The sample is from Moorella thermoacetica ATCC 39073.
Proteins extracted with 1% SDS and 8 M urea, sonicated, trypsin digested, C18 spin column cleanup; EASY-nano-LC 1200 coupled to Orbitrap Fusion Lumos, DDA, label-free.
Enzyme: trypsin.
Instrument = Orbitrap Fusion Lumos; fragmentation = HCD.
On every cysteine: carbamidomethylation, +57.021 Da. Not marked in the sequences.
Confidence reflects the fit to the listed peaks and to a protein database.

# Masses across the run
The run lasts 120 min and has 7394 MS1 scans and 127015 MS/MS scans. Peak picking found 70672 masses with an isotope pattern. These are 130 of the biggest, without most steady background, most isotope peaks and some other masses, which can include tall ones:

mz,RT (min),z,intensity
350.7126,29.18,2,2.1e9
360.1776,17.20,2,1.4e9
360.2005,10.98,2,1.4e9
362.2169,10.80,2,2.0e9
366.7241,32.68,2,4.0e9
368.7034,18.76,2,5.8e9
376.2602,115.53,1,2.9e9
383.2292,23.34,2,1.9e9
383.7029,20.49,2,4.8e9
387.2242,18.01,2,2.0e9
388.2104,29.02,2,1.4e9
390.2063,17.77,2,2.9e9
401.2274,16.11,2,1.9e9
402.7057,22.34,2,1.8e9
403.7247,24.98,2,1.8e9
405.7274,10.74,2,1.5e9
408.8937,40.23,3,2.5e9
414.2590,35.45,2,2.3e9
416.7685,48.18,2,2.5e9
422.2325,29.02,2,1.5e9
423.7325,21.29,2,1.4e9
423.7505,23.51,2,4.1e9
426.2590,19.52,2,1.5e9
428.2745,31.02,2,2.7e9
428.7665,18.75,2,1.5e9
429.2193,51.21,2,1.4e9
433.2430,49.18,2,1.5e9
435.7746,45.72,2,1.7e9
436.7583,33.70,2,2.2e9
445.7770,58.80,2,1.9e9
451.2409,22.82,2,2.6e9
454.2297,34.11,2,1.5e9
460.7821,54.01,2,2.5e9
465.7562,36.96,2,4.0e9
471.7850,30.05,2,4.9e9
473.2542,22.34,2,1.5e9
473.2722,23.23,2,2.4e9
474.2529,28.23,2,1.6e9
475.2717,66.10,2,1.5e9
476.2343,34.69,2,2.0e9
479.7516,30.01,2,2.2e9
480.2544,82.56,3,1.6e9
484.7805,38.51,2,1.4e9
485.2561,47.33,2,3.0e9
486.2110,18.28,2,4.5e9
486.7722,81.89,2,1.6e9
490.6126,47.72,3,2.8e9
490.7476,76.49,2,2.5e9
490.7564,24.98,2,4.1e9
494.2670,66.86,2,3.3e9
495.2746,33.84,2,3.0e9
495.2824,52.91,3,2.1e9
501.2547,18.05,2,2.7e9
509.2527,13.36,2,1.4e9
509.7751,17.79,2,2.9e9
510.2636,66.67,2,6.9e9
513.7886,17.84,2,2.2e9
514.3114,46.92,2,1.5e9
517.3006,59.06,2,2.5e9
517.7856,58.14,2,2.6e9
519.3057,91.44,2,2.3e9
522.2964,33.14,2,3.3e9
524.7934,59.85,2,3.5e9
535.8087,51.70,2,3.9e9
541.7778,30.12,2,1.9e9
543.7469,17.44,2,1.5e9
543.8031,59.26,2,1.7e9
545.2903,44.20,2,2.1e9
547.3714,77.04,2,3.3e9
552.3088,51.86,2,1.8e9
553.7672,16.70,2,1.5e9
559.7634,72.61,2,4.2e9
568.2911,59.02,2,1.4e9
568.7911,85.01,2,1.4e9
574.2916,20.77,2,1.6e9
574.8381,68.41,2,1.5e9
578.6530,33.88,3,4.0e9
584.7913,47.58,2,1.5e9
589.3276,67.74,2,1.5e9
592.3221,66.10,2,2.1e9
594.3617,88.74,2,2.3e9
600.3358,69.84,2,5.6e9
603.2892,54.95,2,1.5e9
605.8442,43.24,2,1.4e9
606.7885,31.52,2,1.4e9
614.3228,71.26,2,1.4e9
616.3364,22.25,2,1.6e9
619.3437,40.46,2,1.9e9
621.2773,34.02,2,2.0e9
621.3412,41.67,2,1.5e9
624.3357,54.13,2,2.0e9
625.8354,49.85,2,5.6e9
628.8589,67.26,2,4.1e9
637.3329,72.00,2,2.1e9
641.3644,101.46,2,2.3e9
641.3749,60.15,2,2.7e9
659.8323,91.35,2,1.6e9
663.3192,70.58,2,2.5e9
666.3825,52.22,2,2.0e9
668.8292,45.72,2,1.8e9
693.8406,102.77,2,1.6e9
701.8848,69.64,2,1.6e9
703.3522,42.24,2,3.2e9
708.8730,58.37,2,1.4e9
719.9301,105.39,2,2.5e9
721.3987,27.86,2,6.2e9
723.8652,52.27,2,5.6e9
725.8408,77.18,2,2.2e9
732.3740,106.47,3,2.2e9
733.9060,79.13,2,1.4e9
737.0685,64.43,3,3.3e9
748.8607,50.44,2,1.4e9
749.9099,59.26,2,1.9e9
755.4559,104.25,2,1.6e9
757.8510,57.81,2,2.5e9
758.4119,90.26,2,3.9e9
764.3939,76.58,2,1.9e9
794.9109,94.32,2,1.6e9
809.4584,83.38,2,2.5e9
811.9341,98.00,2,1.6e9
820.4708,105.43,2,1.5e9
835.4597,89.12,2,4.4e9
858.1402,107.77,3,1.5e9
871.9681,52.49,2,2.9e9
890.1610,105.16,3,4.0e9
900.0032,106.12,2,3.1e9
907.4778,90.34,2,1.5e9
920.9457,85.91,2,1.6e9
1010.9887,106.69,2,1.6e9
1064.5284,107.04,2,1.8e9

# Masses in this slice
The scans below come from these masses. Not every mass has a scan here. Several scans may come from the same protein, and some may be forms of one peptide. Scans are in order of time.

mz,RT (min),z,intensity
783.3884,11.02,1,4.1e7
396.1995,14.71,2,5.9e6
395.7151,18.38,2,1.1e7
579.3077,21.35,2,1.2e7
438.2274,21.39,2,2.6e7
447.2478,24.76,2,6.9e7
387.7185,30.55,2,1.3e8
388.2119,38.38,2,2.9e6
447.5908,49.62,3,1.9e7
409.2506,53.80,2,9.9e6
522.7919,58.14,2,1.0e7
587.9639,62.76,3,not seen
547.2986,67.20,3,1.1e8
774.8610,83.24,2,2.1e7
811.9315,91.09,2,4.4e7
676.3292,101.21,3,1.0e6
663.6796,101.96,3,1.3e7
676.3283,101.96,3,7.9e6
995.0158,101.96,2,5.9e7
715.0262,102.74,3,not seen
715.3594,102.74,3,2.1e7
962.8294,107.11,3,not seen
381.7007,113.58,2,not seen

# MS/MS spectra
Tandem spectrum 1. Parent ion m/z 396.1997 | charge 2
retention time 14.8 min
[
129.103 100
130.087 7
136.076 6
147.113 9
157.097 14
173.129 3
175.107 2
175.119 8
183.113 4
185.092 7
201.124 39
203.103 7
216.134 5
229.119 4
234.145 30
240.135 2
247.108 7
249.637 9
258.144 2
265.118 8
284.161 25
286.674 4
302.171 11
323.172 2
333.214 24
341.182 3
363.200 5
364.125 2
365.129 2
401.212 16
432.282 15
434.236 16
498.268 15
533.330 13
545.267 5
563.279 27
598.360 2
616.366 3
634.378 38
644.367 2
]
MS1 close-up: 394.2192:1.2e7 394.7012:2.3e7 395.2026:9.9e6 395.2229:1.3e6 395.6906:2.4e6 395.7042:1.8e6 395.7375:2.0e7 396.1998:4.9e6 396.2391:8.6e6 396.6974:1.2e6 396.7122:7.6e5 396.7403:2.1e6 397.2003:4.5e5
Fragment annotation:
175.119,y1
201.124,a2
229.119,b2
363.200,y3
434.236,y4
545.267,y5-H2O
563.279,y5
Assignment: DLEASTR [likely]
From: DivIVA (Moth_0862, Q2RK60), if the peptide is right
Likely also present: GVTTVVSK/2 at m/z 395.74, with y1 147.113, b2 157.097, y2 234.145, b3 258.144, y3 333.214, y4 432.282, y5 533.330, y6 634.378

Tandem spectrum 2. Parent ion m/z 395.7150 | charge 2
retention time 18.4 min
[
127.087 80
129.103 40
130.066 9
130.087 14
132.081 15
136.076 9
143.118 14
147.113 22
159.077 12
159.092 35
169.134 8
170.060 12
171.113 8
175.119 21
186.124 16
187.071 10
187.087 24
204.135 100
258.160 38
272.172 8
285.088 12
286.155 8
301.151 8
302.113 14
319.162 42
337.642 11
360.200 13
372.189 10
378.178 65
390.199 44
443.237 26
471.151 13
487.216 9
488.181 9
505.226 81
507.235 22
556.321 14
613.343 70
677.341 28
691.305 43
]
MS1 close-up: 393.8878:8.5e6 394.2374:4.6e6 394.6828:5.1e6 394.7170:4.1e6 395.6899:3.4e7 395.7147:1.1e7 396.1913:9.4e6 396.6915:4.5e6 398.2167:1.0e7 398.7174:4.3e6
Fragment annotation:
143.118,a2
171.113,b2
175.119,y1
360.200,y3
443.237,y4-CH4SO
507.235,y4
556.321,y5-CH4SO
613.343,y6-CH4SO
677.341,y6
Assignment: LGLM[+15.9949]NAR [very likely]
From: Pyridoxal 5'-phosphate synthase subunit PdxT (pdxT, Q2RMI9)
Likely also present: VWDADGK/2 at m/z 395.69, with y1 147.113, y2 204.135, b2 286.155, y3 319.162, y4 390.199, y5 505.226, y6 691.305

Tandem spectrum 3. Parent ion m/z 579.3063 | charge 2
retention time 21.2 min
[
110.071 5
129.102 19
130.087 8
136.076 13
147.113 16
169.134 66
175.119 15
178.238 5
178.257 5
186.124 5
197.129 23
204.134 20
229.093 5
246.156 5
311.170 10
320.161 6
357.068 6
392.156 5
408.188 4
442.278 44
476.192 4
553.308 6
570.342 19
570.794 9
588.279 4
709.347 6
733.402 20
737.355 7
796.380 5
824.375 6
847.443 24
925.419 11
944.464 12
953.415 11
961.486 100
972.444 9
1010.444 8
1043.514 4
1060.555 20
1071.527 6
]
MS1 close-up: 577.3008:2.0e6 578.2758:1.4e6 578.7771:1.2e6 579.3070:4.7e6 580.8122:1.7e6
Fragment annotation:
136.076,Y immonium
169.134,a2
175.119,y1
197.129,b2
229.093,internal NN
246.156,y2
311.170,b3
392.156,internal NNY
408.188,b4-NH3
442.278,y4
553.308,y5-NH3
570.342,y5
570.794,precursor-NH3^2
588.279,b5
733.402,y6
847.443,y7
944.464,y8-NH3
961.486,y8
1060.555,y9
Assignment: PVNNYQPVAR [near certain]
From: Arsenical-resistance protein (Moth_2208, Q2RGE2)

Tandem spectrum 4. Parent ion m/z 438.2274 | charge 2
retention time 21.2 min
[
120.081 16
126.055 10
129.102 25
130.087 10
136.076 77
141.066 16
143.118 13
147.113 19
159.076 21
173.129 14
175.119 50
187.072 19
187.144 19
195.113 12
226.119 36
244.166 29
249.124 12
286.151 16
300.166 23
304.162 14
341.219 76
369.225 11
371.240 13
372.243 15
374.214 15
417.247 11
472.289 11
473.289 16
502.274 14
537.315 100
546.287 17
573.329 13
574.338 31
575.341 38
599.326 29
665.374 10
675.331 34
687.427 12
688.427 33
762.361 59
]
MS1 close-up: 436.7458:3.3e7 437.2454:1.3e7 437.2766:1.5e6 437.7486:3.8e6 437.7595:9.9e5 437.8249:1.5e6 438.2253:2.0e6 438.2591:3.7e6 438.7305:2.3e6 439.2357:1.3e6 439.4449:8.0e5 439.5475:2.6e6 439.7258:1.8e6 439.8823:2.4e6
Fragment annotation:
173.129,a2
175.119,y1
286.151,y2-H2O
304.162,y2
417.247,y3
546.287,y4
675.331,y5
762.361,y6
Assignment: LSEELER [near certain]
From: DivIVA (Moth_0862, Q2RK60)

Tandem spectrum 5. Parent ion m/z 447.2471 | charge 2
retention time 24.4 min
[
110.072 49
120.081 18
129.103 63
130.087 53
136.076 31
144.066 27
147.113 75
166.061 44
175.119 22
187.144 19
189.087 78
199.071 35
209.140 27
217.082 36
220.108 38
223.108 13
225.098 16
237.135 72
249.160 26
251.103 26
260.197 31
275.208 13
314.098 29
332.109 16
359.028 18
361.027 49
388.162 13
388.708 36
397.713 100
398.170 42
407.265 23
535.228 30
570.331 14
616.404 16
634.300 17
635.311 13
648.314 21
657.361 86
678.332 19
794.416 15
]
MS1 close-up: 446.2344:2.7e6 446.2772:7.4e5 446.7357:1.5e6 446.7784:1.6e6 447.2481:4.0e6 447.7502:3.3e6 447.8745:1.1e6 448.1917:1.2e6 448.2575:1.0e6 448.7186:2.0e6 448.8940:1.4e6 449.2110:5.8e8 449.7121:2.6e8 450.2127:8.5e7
Fragment annotation:
110.072,H immonium
120.081,F immonium
129.103,y1-H2O
130.087,y1-NH3
136.076,Y immonium
147.113,y1
209.140,a2
223.108,internal SY-CO
225.098,internal HS
237.135,b2
251.103,internal SY
260.197,y2
388.162,internal HSY
388.708,y6-H2O^2
397.713,y6^2
398.170,internal SYF
407.265,y3
535.228,internal HSYF
570.331,y4
634.300,b5
657.361,y5
794.416,y6
Assignment: VHSYFLK [near certain]
From: Pyridoxal 5'-phosphate synthase subunit PdxT (pdxT, Q2RMI9)

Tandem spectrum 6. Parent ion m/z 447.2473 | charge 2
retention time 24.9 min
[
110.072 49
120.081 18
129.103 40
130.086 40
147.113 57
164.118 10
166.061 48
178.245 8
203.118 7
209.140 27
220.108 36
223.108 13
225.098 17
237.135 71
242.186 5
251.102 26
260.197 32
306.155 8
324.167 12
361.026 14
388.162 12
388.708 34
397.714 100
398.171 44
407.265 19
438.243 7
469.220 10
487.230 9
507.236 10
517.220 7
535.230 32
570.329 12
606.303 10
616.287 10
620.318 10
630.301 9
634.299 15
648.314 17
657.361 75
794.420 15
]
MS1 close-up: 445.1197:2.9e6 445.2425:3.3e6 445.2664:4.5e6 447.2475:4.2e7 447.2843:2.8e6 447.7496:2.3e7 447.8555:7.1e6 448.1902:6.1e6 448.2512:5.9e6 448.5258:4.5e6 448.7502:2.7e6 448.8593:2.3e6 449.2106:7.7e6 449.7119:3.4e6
Same precursor as scan 5 and at about the same time. Shared peaks include scan 5's b5, y1, y2, y3, y4, y5, y6 and y6^2.
Fragment annotation:
110.072,H immonium
120.081,F immonium
129.103,y1-H2O
130.086,y1-NH3
147.113,y1
209.140,a2
223.108,internal SY-CO
225.098,internal HS
237.135,b2
242.186,y2-H2O
251.102,internal SY
260.197,y2
306.155,b3-H2O
324.167,b3
388.162,internal HSY
388.708,y6-H2O^2
397.714,y6^2
398.171,internal SYF
407.265,y3
438.243,precursor-H2O^2
469.220,b4-H2O
487.230,b4
535.230,internal HSYF
570.329,y4
606.303,a5
616.287,b5-H2O
634.299,b5
657.361,y5
794.420,y6
Assignment: VHSYFLK [near certain]
From: Pyridoxal 5'-phosphate synthase subunit PdxT (pdxT, Q2RMI9)

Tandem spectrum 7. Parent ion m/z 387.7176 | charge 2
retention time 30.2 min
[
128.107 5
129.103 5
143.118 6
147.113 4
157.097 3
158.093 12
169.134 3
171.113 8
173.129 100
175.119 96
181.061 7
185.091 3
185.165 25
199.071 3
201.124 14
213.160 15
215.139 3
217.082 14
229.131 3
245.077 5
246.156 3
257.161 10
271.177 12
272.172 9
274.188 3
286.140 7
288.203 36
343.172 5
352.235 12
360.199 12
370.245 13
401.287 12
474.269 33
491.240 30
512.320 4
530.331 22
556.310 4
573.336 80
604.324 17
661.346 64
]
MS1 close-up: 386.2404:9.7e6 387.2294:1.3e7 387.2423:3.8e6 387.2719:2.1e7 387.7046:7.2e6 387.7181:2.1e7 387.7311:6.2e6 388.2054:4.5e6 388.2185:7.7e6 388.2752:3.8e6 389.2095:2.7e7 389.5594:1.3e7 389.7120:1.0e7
Compared with scan 2, this peptide measures about 15.99 Da lighter. Shared peaks include that scan's b2, y1 and y3. Moved by the same mass: that scan's y4 to 491.240, y6 to 661.346.
Fragment annotation:
143.118,a2
158.093,y1-NH3
171.113,b2
175.119,y1
229.131,y2-NH3
246.156,y2
343.172,y3-NH3
360.199,y3
491.240,y4
604.324,y5
661.346,y6
Assignment: LGLMNAR [near certain]
From: Pyridoxal 5'-phosphate synthase subunit PdxT (pdxT, Q2RMI9)

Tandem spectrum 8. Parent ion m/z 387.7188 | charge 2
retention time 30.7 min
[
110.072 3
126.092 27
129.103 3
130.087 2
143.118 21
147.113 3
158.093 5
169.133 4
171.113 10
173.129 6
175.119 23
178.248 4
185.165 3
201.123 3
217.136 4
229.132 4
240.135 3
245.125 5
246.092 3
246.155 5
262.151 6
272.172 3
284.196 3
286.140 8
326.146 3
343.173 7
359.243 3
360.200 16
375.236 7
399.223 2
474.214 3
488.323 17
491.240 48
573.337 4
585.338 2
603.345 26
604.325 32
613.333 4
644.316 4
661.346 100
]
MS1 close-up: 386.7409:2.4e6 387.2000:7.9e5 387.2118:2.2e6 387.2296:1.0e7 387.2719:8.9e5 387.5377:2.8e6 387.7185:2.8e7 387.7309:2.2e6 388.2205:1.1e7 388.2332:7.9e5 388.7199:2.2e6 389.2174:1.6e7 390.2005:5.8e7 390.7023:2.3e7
Same precursor as scan 7 and at about the same time. The peaks in common include scan 7's b2, y1, y2, y3, y4, y5 and y6.
Fragment annotation:
143.118,a2
158.093,y1-NH3
171.113,b2
175.119,y1
229.132,y2-NH3
246.092,internal MN
246.155,y2
284.196,b3
343.173,y3-NH3
360.200,y3
474.214,y4-NH3
491.240,y4
604.325,y5
644.316,y6-NH3
661.346,y6
Assignment: LGLMNAR [near certain]
From: Pyridoxal 5'-phosphate synthase subunit PdxT (pdxT, Q2RMI9)

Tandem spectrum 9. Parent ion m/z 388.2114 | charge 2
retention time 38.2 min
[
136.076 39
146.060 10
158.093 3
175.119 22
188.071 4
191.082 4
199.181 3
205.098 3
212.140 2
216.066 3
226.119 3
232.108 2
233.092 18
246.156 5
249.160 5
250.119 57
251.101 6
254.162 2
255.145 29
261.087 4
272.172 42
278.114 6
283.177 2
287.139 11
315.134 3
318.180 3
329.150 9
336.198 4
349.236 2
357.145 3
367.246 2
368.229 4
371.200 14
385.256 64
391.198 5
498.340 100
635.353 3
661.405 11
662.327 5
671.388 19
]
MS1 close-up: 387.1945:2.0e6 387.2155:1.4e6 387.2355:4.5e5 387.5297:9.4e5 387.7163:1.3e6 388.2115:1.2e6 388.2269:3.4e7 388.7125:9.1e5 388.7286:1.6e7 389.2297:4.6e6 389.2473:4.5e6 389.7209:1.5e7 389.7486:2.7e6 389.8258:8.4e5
Fragment annotation:
158.093,y1-NH3
175.119,y1
246.156,y2
662.327,y6
Assignment: LGLMN[+0.9840]AR [long shot]
From: Pyridoxal 5'-phosphate synthase subunit PdxT (pdxT, Q2RMI9), if the peptide is right

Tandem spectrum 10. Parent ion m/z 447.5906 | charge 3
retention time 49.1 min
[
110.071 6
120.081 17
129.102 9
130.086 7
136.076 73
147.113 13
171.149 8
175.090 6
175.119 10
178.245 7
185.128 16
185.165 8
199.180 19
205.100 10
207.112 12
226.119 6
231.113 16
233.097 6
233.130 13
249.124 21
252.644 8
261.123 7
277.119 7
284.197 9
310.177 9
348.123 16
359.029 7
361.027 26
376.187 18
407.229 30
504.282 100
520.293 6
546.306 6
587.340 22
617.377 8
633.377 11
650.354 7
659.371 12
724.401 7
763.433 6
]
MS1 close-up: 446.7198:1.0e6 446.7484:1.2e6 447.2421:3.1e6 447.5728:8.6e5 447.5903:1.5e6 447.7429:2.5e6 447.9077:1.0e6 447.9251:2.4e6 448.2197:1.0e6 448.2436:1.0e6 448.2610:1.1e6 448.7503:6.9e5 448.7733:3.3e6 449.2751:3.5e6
Fragment annotation:
110.071,H immonium
120.081,F immonium
129.102,y1-H2O
130.086,y1-NH3
147.113,y1
199.180,a2
587.340,y5
617.377,b6
724.401,y6
Assignment: LLATAFHPELTK [likely]
From: Pyridoxal 5'-phosphate synthase subunit PdxT (pdxT, Q2RMI9), if the peptide is right

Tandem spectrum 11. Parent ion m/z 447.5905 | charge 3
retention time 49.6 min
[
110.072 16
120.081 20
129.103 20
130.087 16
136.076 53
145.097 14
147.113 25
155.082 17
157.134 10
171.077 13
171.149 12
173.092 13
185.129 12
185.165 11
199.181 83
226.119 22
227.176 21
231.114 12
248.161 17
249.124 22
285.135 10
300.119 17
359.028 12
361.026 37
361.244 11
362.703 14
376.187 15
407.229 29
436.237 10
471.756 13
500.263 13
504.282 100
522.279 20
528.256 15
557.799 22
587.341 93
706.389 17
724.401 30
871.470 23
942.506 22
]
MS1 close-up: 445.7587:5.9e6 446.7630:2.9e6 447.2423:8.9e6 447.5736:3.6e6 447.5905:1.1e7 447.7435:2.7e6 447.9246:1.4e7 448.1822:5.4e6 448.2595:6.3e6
Fragment annotation:
110.072,H immonium
120.081,F immonium
129.103,y1-H2O
130.087,y1-NH3
145.097,internal AT-CO
147.113,y1
155.082,internal AT-H2O
157.134,internal LA-CO
173.092,internal AT
185.129,internal LA
199.181,a2
227.176,b2
248.161,y2
285.135,internal FH
361.244,y3
362.703,y6^2
436.237,y7^2
471.756,y8^2
522.279,y9^2
557.799,y10^2
587.341,y5
706.389,y6-H2O
724.401,y6
871.470,y7
942.506,y8
Assignment: LLATAFHPELTK [near certain]
From: Pyridoxal 5'-phosphate synthase subunit PdxT (pdxT, Q2RMI9)

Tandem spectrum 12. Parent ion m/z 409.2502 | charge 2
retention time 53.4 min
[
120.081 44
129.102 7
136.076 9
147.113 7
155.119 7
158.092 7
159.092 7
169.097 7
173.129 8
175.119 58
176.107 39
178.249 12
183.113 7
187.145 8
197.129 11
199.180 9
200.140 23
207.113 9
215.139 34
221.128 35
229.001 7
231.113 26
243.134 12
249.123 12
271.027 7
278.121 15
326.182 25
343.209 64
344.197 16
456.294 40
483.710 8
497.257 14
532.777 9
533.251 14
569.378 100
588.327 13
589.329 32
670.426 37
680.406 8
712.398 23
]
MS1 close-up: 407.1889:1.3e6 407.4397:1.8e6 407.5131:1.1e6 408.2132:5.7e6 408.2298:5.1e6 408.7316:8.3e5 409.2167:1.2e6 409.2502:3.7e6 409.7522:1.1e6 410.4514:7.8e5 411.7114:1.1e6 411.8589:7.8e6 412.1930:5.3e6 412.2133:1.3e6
Fragment annotation:
120.081,F immonium
158.092,y1-NH3
169.097,internal PA
175.119,y1
187.145,internal TL-CO
197.129,internal TL-H2O
215.139,internal TL
221.128,a2
231.113,b2-H2O
249.123,b2
326.182,y3-NH3
343.209,y3
344.197,b3-H2O
456.294,y4
569.378,y5
670.426,y6
Assignment: FTLIPAR [near certain]
From: Arsenical-resistance protein (Moth_2208, Q2RGE2)

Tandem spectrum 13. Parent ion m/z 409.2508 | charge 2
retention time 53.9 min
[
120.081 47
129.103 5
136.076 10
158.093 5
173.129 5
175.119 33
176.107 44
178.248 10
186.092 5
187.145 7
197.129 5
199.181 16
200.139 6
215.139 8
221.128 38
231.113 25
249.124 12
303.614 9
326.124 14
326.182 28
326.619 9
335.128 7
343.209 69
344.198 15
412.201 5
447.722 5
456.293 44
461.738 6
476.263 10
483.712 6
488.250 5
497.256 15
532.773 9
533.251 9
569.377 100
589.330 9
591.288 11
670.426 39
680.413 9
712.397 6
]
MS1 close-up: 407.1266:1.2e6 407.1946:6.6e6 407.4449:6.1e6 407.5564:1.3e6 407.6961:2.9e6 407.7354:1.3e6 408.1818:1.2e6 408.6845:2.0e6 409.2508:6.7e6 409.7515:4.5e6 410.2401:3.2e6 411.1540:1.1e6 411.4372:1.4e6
The same precursor as scan 12. The peaks in common include scan 12's b2, y1, y3, y4, y5 and y6.
Fragment annotation:
120.081,F immonium
158.093,y1-NH3
175.119,y1
187.145,internal TL-CO
197.129,internal TL-H2O
215.139,internal TL
221.128,a2
231.113,b2-H2O
249.124,b2
326.182,y3-NH3
343.209,y3
344.198,b3-H2O
456.293,y4
569.377,y5
670.426,y6
Assignment: FTLIPAR [near certain]
From: Arsenical-resistance protein (Moth_2208, Q2RGE2)

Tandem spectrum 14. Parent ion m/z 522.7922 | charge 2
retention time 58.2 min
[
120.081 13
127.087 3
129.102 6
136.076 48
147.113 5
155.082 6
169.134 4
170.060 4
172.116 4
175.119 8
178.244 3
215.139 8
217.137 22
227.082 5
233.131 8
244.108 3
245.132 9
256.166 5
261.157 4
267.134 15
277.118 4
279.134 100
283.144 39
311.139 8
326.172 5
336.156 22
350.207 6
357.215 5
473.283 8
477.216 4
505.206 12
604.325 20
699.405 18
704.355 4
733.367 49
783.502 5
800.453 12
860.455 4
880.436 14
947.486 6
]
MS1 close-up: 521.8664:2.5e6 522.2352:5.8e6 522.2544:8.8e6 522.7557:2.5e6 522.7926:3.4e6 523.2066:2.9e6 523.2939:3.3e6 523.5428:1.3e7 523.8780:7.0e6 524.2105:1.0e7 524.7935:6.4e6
Fragment annotation:
129.102,y1-H2O
147.113,y1
217.137,a2
245.132,b2
261.157,y2
350.207,y6^2
357.215,y3-NH3
699.405,y6
800.453,y7
Assignment: MLTPLDINK [near certain]
From: DivIVA (Moth_0862, Q2RK60)

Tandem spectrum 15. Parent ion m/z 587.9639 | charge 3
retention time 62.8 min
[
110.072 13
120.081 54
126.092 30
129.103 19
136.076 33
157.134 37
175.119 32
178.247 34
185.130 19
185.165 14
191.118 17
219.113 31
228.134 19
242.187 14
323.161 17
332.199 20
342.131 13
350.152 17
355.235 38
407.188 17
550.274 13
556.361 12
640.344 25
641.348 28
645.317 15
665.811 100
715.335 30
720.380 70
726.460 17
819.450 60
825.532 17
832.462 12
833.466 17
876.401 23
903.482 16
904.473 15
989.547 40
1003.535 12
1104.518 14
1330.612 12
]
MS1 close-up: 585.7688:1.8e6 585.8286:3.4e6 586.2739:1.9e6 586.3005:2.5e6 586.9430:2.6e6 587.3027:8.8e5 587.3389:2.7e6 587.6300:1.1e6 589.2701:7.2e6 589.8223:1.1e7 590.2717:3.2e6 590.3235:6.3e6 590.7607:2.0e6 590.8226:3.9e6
Fragment annotation: none
Assignment: not identified

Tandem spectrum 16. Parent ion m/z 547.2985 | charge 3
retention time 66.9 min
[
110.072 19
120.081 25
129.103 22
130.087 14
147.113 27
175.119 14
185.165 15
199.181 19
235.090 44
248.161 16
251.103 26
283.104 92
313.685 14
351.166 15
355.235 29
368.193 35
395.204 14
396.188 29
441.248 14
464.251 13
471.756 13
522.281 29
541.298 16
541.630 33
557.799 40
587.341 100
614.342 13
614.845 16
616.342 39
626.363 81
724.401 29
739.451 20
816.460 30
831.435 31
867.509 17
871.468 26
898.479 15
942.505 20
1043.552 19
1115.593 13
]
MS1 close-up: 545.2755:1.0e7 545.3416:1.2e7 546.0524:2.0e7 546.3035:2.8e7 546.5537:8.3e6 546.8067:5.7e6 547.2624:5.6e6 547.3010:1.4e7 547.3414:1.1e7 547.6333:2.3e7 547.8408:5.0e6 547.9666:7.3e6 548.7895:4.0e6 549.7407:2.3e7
Against scan 11, this peptide measures about 299.12 Da heavier. Shared peaks include that scan's y2, y5, y6, y7, y8, y8^2, y9^2 and y10^2.
Fragment annotation:
110.072,H immonium
120.081,F immonium
129.103,y1-H2O
130.087,y1-NH3
147.113,y1
248.161,y2
283.104,b3-NH3
395.204,b4-H2O
396.188,b4-NH3
471.756,y8^2
522.281,y9^2
541.298,precursor-H2O^3
541.630,precursor-NH3^3
557.799,y10^2
587.341,y5
614.342,y11^2
614.845,y11^2 13C
724.401,y6
871.468,y7
898.479,b9-H2O
942.505,y8
1043.552,y9
Assignment: QGNLLATAFHPELTK [near certain]
From: Pyridoxal 5'-phosphate synthase subunit PdxT (pdxT, Q2RMI9)

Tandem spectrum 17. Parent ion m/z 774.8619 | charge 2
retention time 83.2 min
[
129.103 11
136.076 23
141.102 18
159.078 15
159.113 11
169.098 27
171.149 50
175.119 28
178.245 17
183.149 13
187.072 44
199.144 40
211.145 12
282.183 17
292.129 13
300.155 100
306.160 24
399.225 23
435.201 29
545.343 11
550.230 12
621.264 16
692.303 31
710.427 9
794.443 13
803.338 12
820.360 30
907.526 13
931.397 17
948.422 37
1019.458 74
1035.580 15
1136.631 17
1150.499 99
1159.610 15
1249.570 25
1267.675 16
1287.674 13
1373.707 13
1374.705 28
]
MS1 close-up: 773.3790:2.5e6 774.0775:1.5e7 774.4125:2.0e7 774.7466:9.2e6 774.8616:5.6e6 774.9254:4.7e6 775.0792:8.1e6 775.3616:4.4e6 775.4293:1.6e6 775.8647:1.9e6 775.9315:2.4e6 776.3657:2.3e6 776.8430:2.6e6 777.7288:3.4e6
Fragment annotation:
159.078,a2
175.119,y1
187.072,b2
300.155,b3
306.160,y2
399.225,b4
435.201,y3
550.230,y4
621.264,y5
692.303,y6
803.338,y7-NH3
820.360,y7
931.397,y8-NH3
948.422,y8
1019.458,y9
1150.499,y10
1249.570,y11
Assignment: DALVMAQQAADEMR [near certain]
From: DivIVA (Moth_0862, Q2RK60)
Likely also present: APIMTGALGSTFIAAK/2 at m/z 774.93, with b2 169.098, b3 282.183, y8 794.443, y9 907.526, y11 1035.580, y12 1136.631, y13 1267.675

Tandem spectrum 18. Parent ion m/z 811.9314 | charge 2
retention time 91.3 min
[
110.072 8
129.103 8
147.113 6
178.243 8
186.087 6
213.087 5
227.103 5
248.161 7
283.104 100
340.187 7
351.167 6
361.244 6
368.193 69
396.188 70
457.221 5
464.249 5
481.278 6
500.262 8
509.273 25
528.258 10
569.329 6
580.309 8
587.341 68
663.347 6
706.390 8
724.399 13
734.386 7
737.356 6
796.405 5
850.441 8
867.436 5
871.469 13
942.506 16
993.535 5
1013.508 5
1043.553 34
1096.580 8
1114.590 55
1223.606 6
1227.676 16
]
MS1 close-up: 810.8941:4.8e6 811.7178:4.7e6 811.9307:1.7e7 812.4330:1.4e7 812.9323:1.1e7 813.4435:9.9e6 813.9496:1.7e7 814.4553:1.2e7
Relative to scan 16, this peptide measures about 17.03 Da lighter. The peaks in common include that scan's y1, y2, y5, y6, y7, y8 and y9.
Fragment annotation:
110.072,H immonium
129.103,y1-H2O
147.113,y1
227.103,internal PE
248.161,y2
283.104,b3
340.187,internal PEL
361.244,y3
368.193,a4
396.188,b4
457.221,internal TAFH
481.278,a5
509.273,b5
569.329,y5-H2O
580.309,b6
587.341,y5
663.347,b7-H2O
706.390,y6-H2O
724.399,y6
734.386,b8-H2O
871.469,y7
942.506,y8
1043.553,y9
1096.580,y10-H2O
1114.590,y10
1227.676,y11
Assignment: [-17.0265]-QGNLLATAFHPELTK [near certain]
From: Pyridoxal 5'-phosphate synthase subunit PdxT (pdxT, Q2RMI9)

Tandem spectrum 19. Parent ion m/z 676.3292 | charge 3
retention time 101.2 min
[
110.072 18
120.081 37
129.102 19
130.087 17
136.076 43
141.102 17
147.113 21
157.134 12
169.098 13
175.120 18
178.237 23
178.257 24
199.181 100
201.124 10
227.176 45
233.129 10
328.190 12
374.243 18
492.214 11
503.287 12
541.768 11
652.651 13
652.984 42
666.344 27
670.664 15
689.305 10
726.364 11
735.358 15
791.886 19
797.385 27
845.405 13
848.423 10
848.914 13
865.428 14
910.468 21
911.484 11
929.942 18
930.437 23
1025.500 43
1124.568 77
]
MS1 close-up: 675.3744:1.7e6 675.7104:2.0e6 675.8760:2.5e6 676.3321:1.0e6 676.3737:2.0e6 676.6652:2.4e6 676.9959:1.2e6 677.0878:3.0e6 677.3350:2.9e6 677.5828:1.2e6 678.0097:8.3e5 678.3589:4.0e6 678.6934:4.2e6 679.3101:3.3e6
Fragment annotation: none
Assignment: none found

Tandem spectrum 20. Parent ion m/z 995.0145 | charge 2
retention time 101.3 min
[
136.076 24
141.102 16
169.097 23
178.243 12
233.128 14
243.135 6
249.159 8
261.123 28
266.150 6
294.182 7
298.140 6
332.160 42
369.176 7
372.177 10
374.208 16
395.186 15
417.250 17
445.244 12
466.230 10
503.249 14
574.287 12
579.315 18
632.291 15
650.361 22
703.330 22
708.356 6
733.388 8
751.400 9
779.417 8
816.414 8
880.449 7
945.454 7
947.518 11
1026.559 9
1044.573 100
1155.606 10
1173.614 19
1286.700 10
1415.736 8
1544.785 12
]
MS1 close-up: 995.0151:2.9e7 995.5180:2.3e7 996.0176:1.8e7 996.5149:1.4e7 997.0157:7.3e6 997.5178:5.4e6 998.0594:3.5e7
Fragment annotation:
136.076,Y immonium
141.102,a2
169.097,b2
233.128,internal PY-CO
243.135,internal IE
261.123,internal PY
266.150,internal PPA
294.182,y2
298.140,internal PAE
332.160,b3
369.176,internal PAEA
372.177,internal IEE
374.208,internal PYI
417.250,a4
445.244,b4
466.230,internal PPAEA
503.249,internal PYIE
574.287,b5
579.315,internal PPAEAL
632.291,internal PYIEE
703.330,b6
816.414,b7
945.454,b8
947.518,y9
1026.559,y10-H2O
1044.573,y10
1155.606,y11-H2O
1173.614,y11
1286.700,y12
1415.736,y13
1544.785,y14
Assignment: APYIEEIEPPAEALATFK [near certain]
From: Pyridoxal 5'-phosphate synthase subunit PdxT (pdxT, Q2RMI9)

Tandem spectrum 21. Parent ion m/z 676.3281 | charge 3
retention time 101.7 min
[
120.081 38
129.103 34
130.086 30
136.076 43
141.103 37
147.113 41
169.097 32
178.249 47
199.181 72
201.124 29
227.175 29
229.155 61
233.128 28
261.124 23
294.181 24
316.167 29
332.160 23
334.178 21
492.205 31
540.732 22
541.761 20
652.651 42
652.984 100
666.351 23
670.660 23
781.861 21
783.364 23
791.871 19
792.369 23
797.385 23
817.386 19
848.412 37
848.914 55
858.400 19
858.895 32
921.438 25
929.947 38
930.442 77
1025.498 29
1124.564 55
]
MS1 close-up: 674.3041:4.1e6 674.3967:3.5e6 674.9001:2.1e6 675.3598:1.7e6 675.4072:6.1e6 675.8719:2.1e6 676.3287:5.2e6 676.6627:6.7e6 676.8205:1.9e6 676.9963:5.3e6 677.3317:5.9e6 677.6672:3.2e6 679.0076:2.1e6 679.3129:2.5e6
Fragment annotation: none
Assignment: none found

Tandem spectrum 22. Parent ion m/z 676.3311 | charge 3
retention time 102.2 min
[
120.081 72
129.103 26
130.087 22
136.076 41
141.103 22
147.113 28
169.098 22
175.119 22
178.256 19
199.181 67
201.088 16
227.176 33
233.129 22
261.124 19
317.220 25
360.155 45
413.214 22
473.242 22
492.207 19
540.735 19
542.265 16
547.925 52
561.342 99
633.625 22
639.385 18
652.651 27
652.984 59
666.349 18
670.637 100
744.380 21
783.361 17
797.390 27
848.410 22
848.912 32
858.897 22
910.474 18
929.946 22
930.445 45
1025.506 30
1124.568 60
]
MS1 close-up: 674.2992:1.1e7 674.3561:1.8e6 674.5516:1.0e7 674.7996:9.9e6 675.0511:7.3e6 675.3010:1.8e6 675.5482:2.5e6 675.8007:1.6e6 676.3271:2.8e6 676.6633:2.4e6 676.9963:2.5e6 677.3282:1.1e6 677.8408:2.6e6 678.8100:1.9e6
Fragment annotation: none
Assignment: not identified

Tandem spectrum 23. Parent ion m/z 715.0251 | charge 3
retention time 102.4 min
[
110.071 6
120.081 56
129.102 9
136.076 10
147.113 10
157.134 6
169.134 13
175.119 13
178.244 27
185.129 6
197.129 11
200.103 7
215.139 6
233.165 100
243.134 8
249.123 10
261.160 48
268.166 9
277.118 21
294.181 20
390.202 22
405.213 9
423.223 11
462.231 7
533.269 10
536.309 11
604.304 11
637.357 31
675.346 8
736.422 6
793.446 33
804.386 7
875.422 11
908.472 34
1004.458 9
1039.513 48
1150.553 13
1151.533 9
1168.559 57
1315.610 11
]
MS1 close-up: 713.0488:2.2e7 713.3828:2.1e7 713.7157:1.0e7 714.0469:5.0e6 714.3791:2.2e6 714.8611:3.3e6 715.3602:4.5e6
Fragment annotation:
175.119,y1
200.103,b2
462.231,y4
533.269,y5
604.304,y6
675.346,y7
804.386,y8
875.422,y9
1004.458,y10
Assignment: AQLELLEDQVEAEAAATADR [very likely]
From: DivIVA (Moth_0862, Q2RK60)
Likely also present: LFEMDGVTLEFK/2 at m/z 714.86, with y1 147.113, b2 261.160, y2 294.181, b3 390.202, y3 423.223, y4 536.309, y5 637.357, y6 736.422, y7 793.446, y8 908.472, y9 1039.513, y10 1168.559

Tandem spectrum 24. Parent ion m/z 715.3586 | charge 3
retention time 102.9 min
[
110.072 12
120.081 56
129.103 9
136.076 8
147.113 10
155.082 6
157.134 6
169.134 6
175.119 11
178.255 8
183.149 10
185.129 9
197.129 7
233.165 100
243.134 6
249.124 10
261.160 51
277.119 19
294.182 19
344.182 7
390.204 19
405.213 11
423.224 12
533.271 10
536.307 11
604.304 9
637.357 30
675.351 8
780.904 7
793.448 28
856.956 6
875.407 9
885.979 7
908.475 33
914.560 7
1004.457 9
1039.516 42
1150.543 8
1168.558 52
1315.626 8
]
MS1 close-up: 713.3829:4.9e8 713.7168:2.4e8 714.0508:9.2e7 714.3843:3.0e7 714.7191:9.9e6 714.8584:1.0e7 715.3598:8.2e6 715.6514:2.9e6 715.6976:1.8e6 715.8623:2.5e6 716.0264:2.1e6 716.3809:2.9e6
Fragment annotation:
175.119,y1
533.271,y5
604.304,y6
675.351,y7
875.407,y9
1004.457,y10
Assignment: AQLELLEDQVEAEAAATADR isolated at M+1 [likely]
From: DivIVA (Moth_0862, Q2RK60), if the peptide is right

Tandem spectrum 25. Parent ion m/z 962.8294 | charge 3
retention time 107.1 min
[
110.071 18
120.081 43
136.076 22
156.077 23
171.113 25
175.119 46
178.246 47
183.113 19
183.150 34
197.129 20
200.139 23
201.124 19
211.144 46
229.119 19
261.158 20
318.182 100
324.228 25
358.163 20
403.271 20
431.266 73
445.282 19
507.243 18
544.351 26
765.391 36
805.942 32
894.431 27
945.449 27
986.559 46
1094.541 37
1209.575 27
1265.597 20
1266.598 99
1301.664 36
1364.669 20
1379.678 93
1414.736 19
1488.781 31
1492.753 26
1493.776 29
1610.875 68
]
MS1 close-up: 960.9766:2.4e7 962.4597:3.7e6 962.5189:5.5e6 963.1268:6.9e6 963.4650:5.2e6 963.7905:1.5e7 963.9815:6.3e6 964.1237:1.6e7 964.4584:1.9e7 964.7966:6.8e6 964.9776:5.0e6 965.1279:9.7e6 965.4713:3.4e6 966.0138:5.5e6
Fragment annotation:
110.071,H immonium
120.081,F immonium
175.119,y1
200.139,a2
318.182,internal AVF
358.163,internal DLE
431.266,internal AVFI
805.942,y14^2
986.559,y8
1301.664,y11
1414.736,y12
1610.875,y14
Assignment: QVDSFEVDLEIPVLGEEPFHAVFIR isolated at M+1 [toss-up]
From: Pyridoxal 5'-phosphate synthase subunit PdxT (pdxT, Q2RMI9), if the peptide is right

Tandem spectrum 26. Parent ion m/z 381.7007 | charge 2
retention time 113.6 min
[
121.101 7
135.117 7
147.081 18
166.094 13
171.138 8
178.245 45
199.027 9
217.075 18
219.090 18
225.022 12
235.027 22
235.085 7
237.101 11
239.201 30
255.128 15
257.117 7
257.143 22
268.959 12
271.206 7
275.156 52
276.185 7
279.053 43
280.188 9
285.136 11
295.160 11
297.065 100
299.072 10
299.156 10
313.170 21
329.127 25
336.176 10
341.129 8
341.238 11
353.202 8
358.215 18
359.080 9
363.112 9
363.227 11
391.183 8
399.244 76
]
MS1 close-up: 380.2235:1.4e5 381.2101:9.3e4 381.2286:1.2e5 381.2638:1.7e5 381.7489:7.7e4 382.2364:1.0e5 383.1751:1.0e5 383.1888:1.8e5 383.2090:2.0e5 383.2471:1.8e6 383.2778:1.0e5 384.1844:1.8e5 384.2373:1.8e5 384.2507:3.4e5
Fragment annotation: none
Assignment: unidentified

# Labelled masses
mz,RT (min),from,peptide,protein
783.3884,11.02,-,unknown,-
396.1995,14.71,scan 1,DLEASTR (uncertain),"DivIVA (Q2RK60), if the peptide is right"
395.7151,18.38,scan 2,LGLM[+15.9949]NAR,pdxT
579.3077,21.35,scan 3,PVNNYQPVAR,Arsenical-resistance protein (Q2RGE2)
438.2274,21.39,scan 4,LSEELER,DivIVA (Q2RK60)
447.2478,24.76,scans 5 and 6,VHSYFLK,pdxT
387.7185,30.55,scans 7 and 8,LGLMNAR,pdxT
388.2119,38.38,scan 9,LGLMN[+0.9840]AR (only a guess),"pdxT, if the peptide is right"
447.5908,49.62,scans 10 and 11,LLATAFHPELTK,pdxT
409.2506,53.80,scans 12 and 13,FTLIPAR,Arsenical-resistance protein (Q2RGE2)
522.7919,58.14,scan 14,MLTPLDINK,DivIVA (Q2RK60)
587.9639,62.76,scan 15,unknown,-
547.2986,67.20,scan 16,QGNLLATAFHPELTK,pdxT
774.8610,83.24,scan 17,DALVMAQQAADEMR,DivIVA (Q2RK60)
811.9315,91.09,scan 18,[-17.0265]-QGNLLATAFHPELTK,pdxT
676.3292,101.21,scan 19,unknown,-
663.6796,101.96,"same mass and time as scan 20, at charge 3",APYIEEIEPPAEALATFK,pdxT
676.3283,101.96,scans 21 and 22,unknown,-
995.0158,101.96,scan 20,APYIEEIEPPAEALATFK,pdxT
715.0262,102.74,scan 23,AQLELLEDQVEAEAAATADR,DivIVA (Q2RK60)
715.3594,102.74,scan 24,AQLELLEDQVEAEAAATADR isolated at M+1 (uncertain),"DivIVA (Q2RK60), if the peptide is right"
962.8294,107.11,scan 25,QVDSFEVDLEIPVLGEEPFHAVFIR isolated at M+1 (uncertain),"pdxT, if the peptide is right"
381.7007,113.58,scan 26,unknown,-

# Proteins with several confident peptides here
- Scans 2, 5, 6, 7, 8, 11, 16, 18 and 20: 5 peptides of Pyridoxal 5'-phosphate synthase subunit PdxT (pdxT, Q2RMI9). These scans cover residues 96-102, 136-153, 161-175 and 179-185 of its 188 residues. Scans 9, 10 and 25 may belong here too.
- Scans 3, 12 and 13: 2 peptides of Arsenical-resistance protein (Moth_2208, Q2RGE2). These scans cover residues 3-12 and 210-216 of its 354 residues.
- Scans 4, 14, 17 and 23: 4 peptides of DivIVA (Moth_0862, Q2RK60). These scans cover residues 1-9, 52-58, 68-81 and 137-156 of its 184 residues. Scans 1 and 24 may belong here too.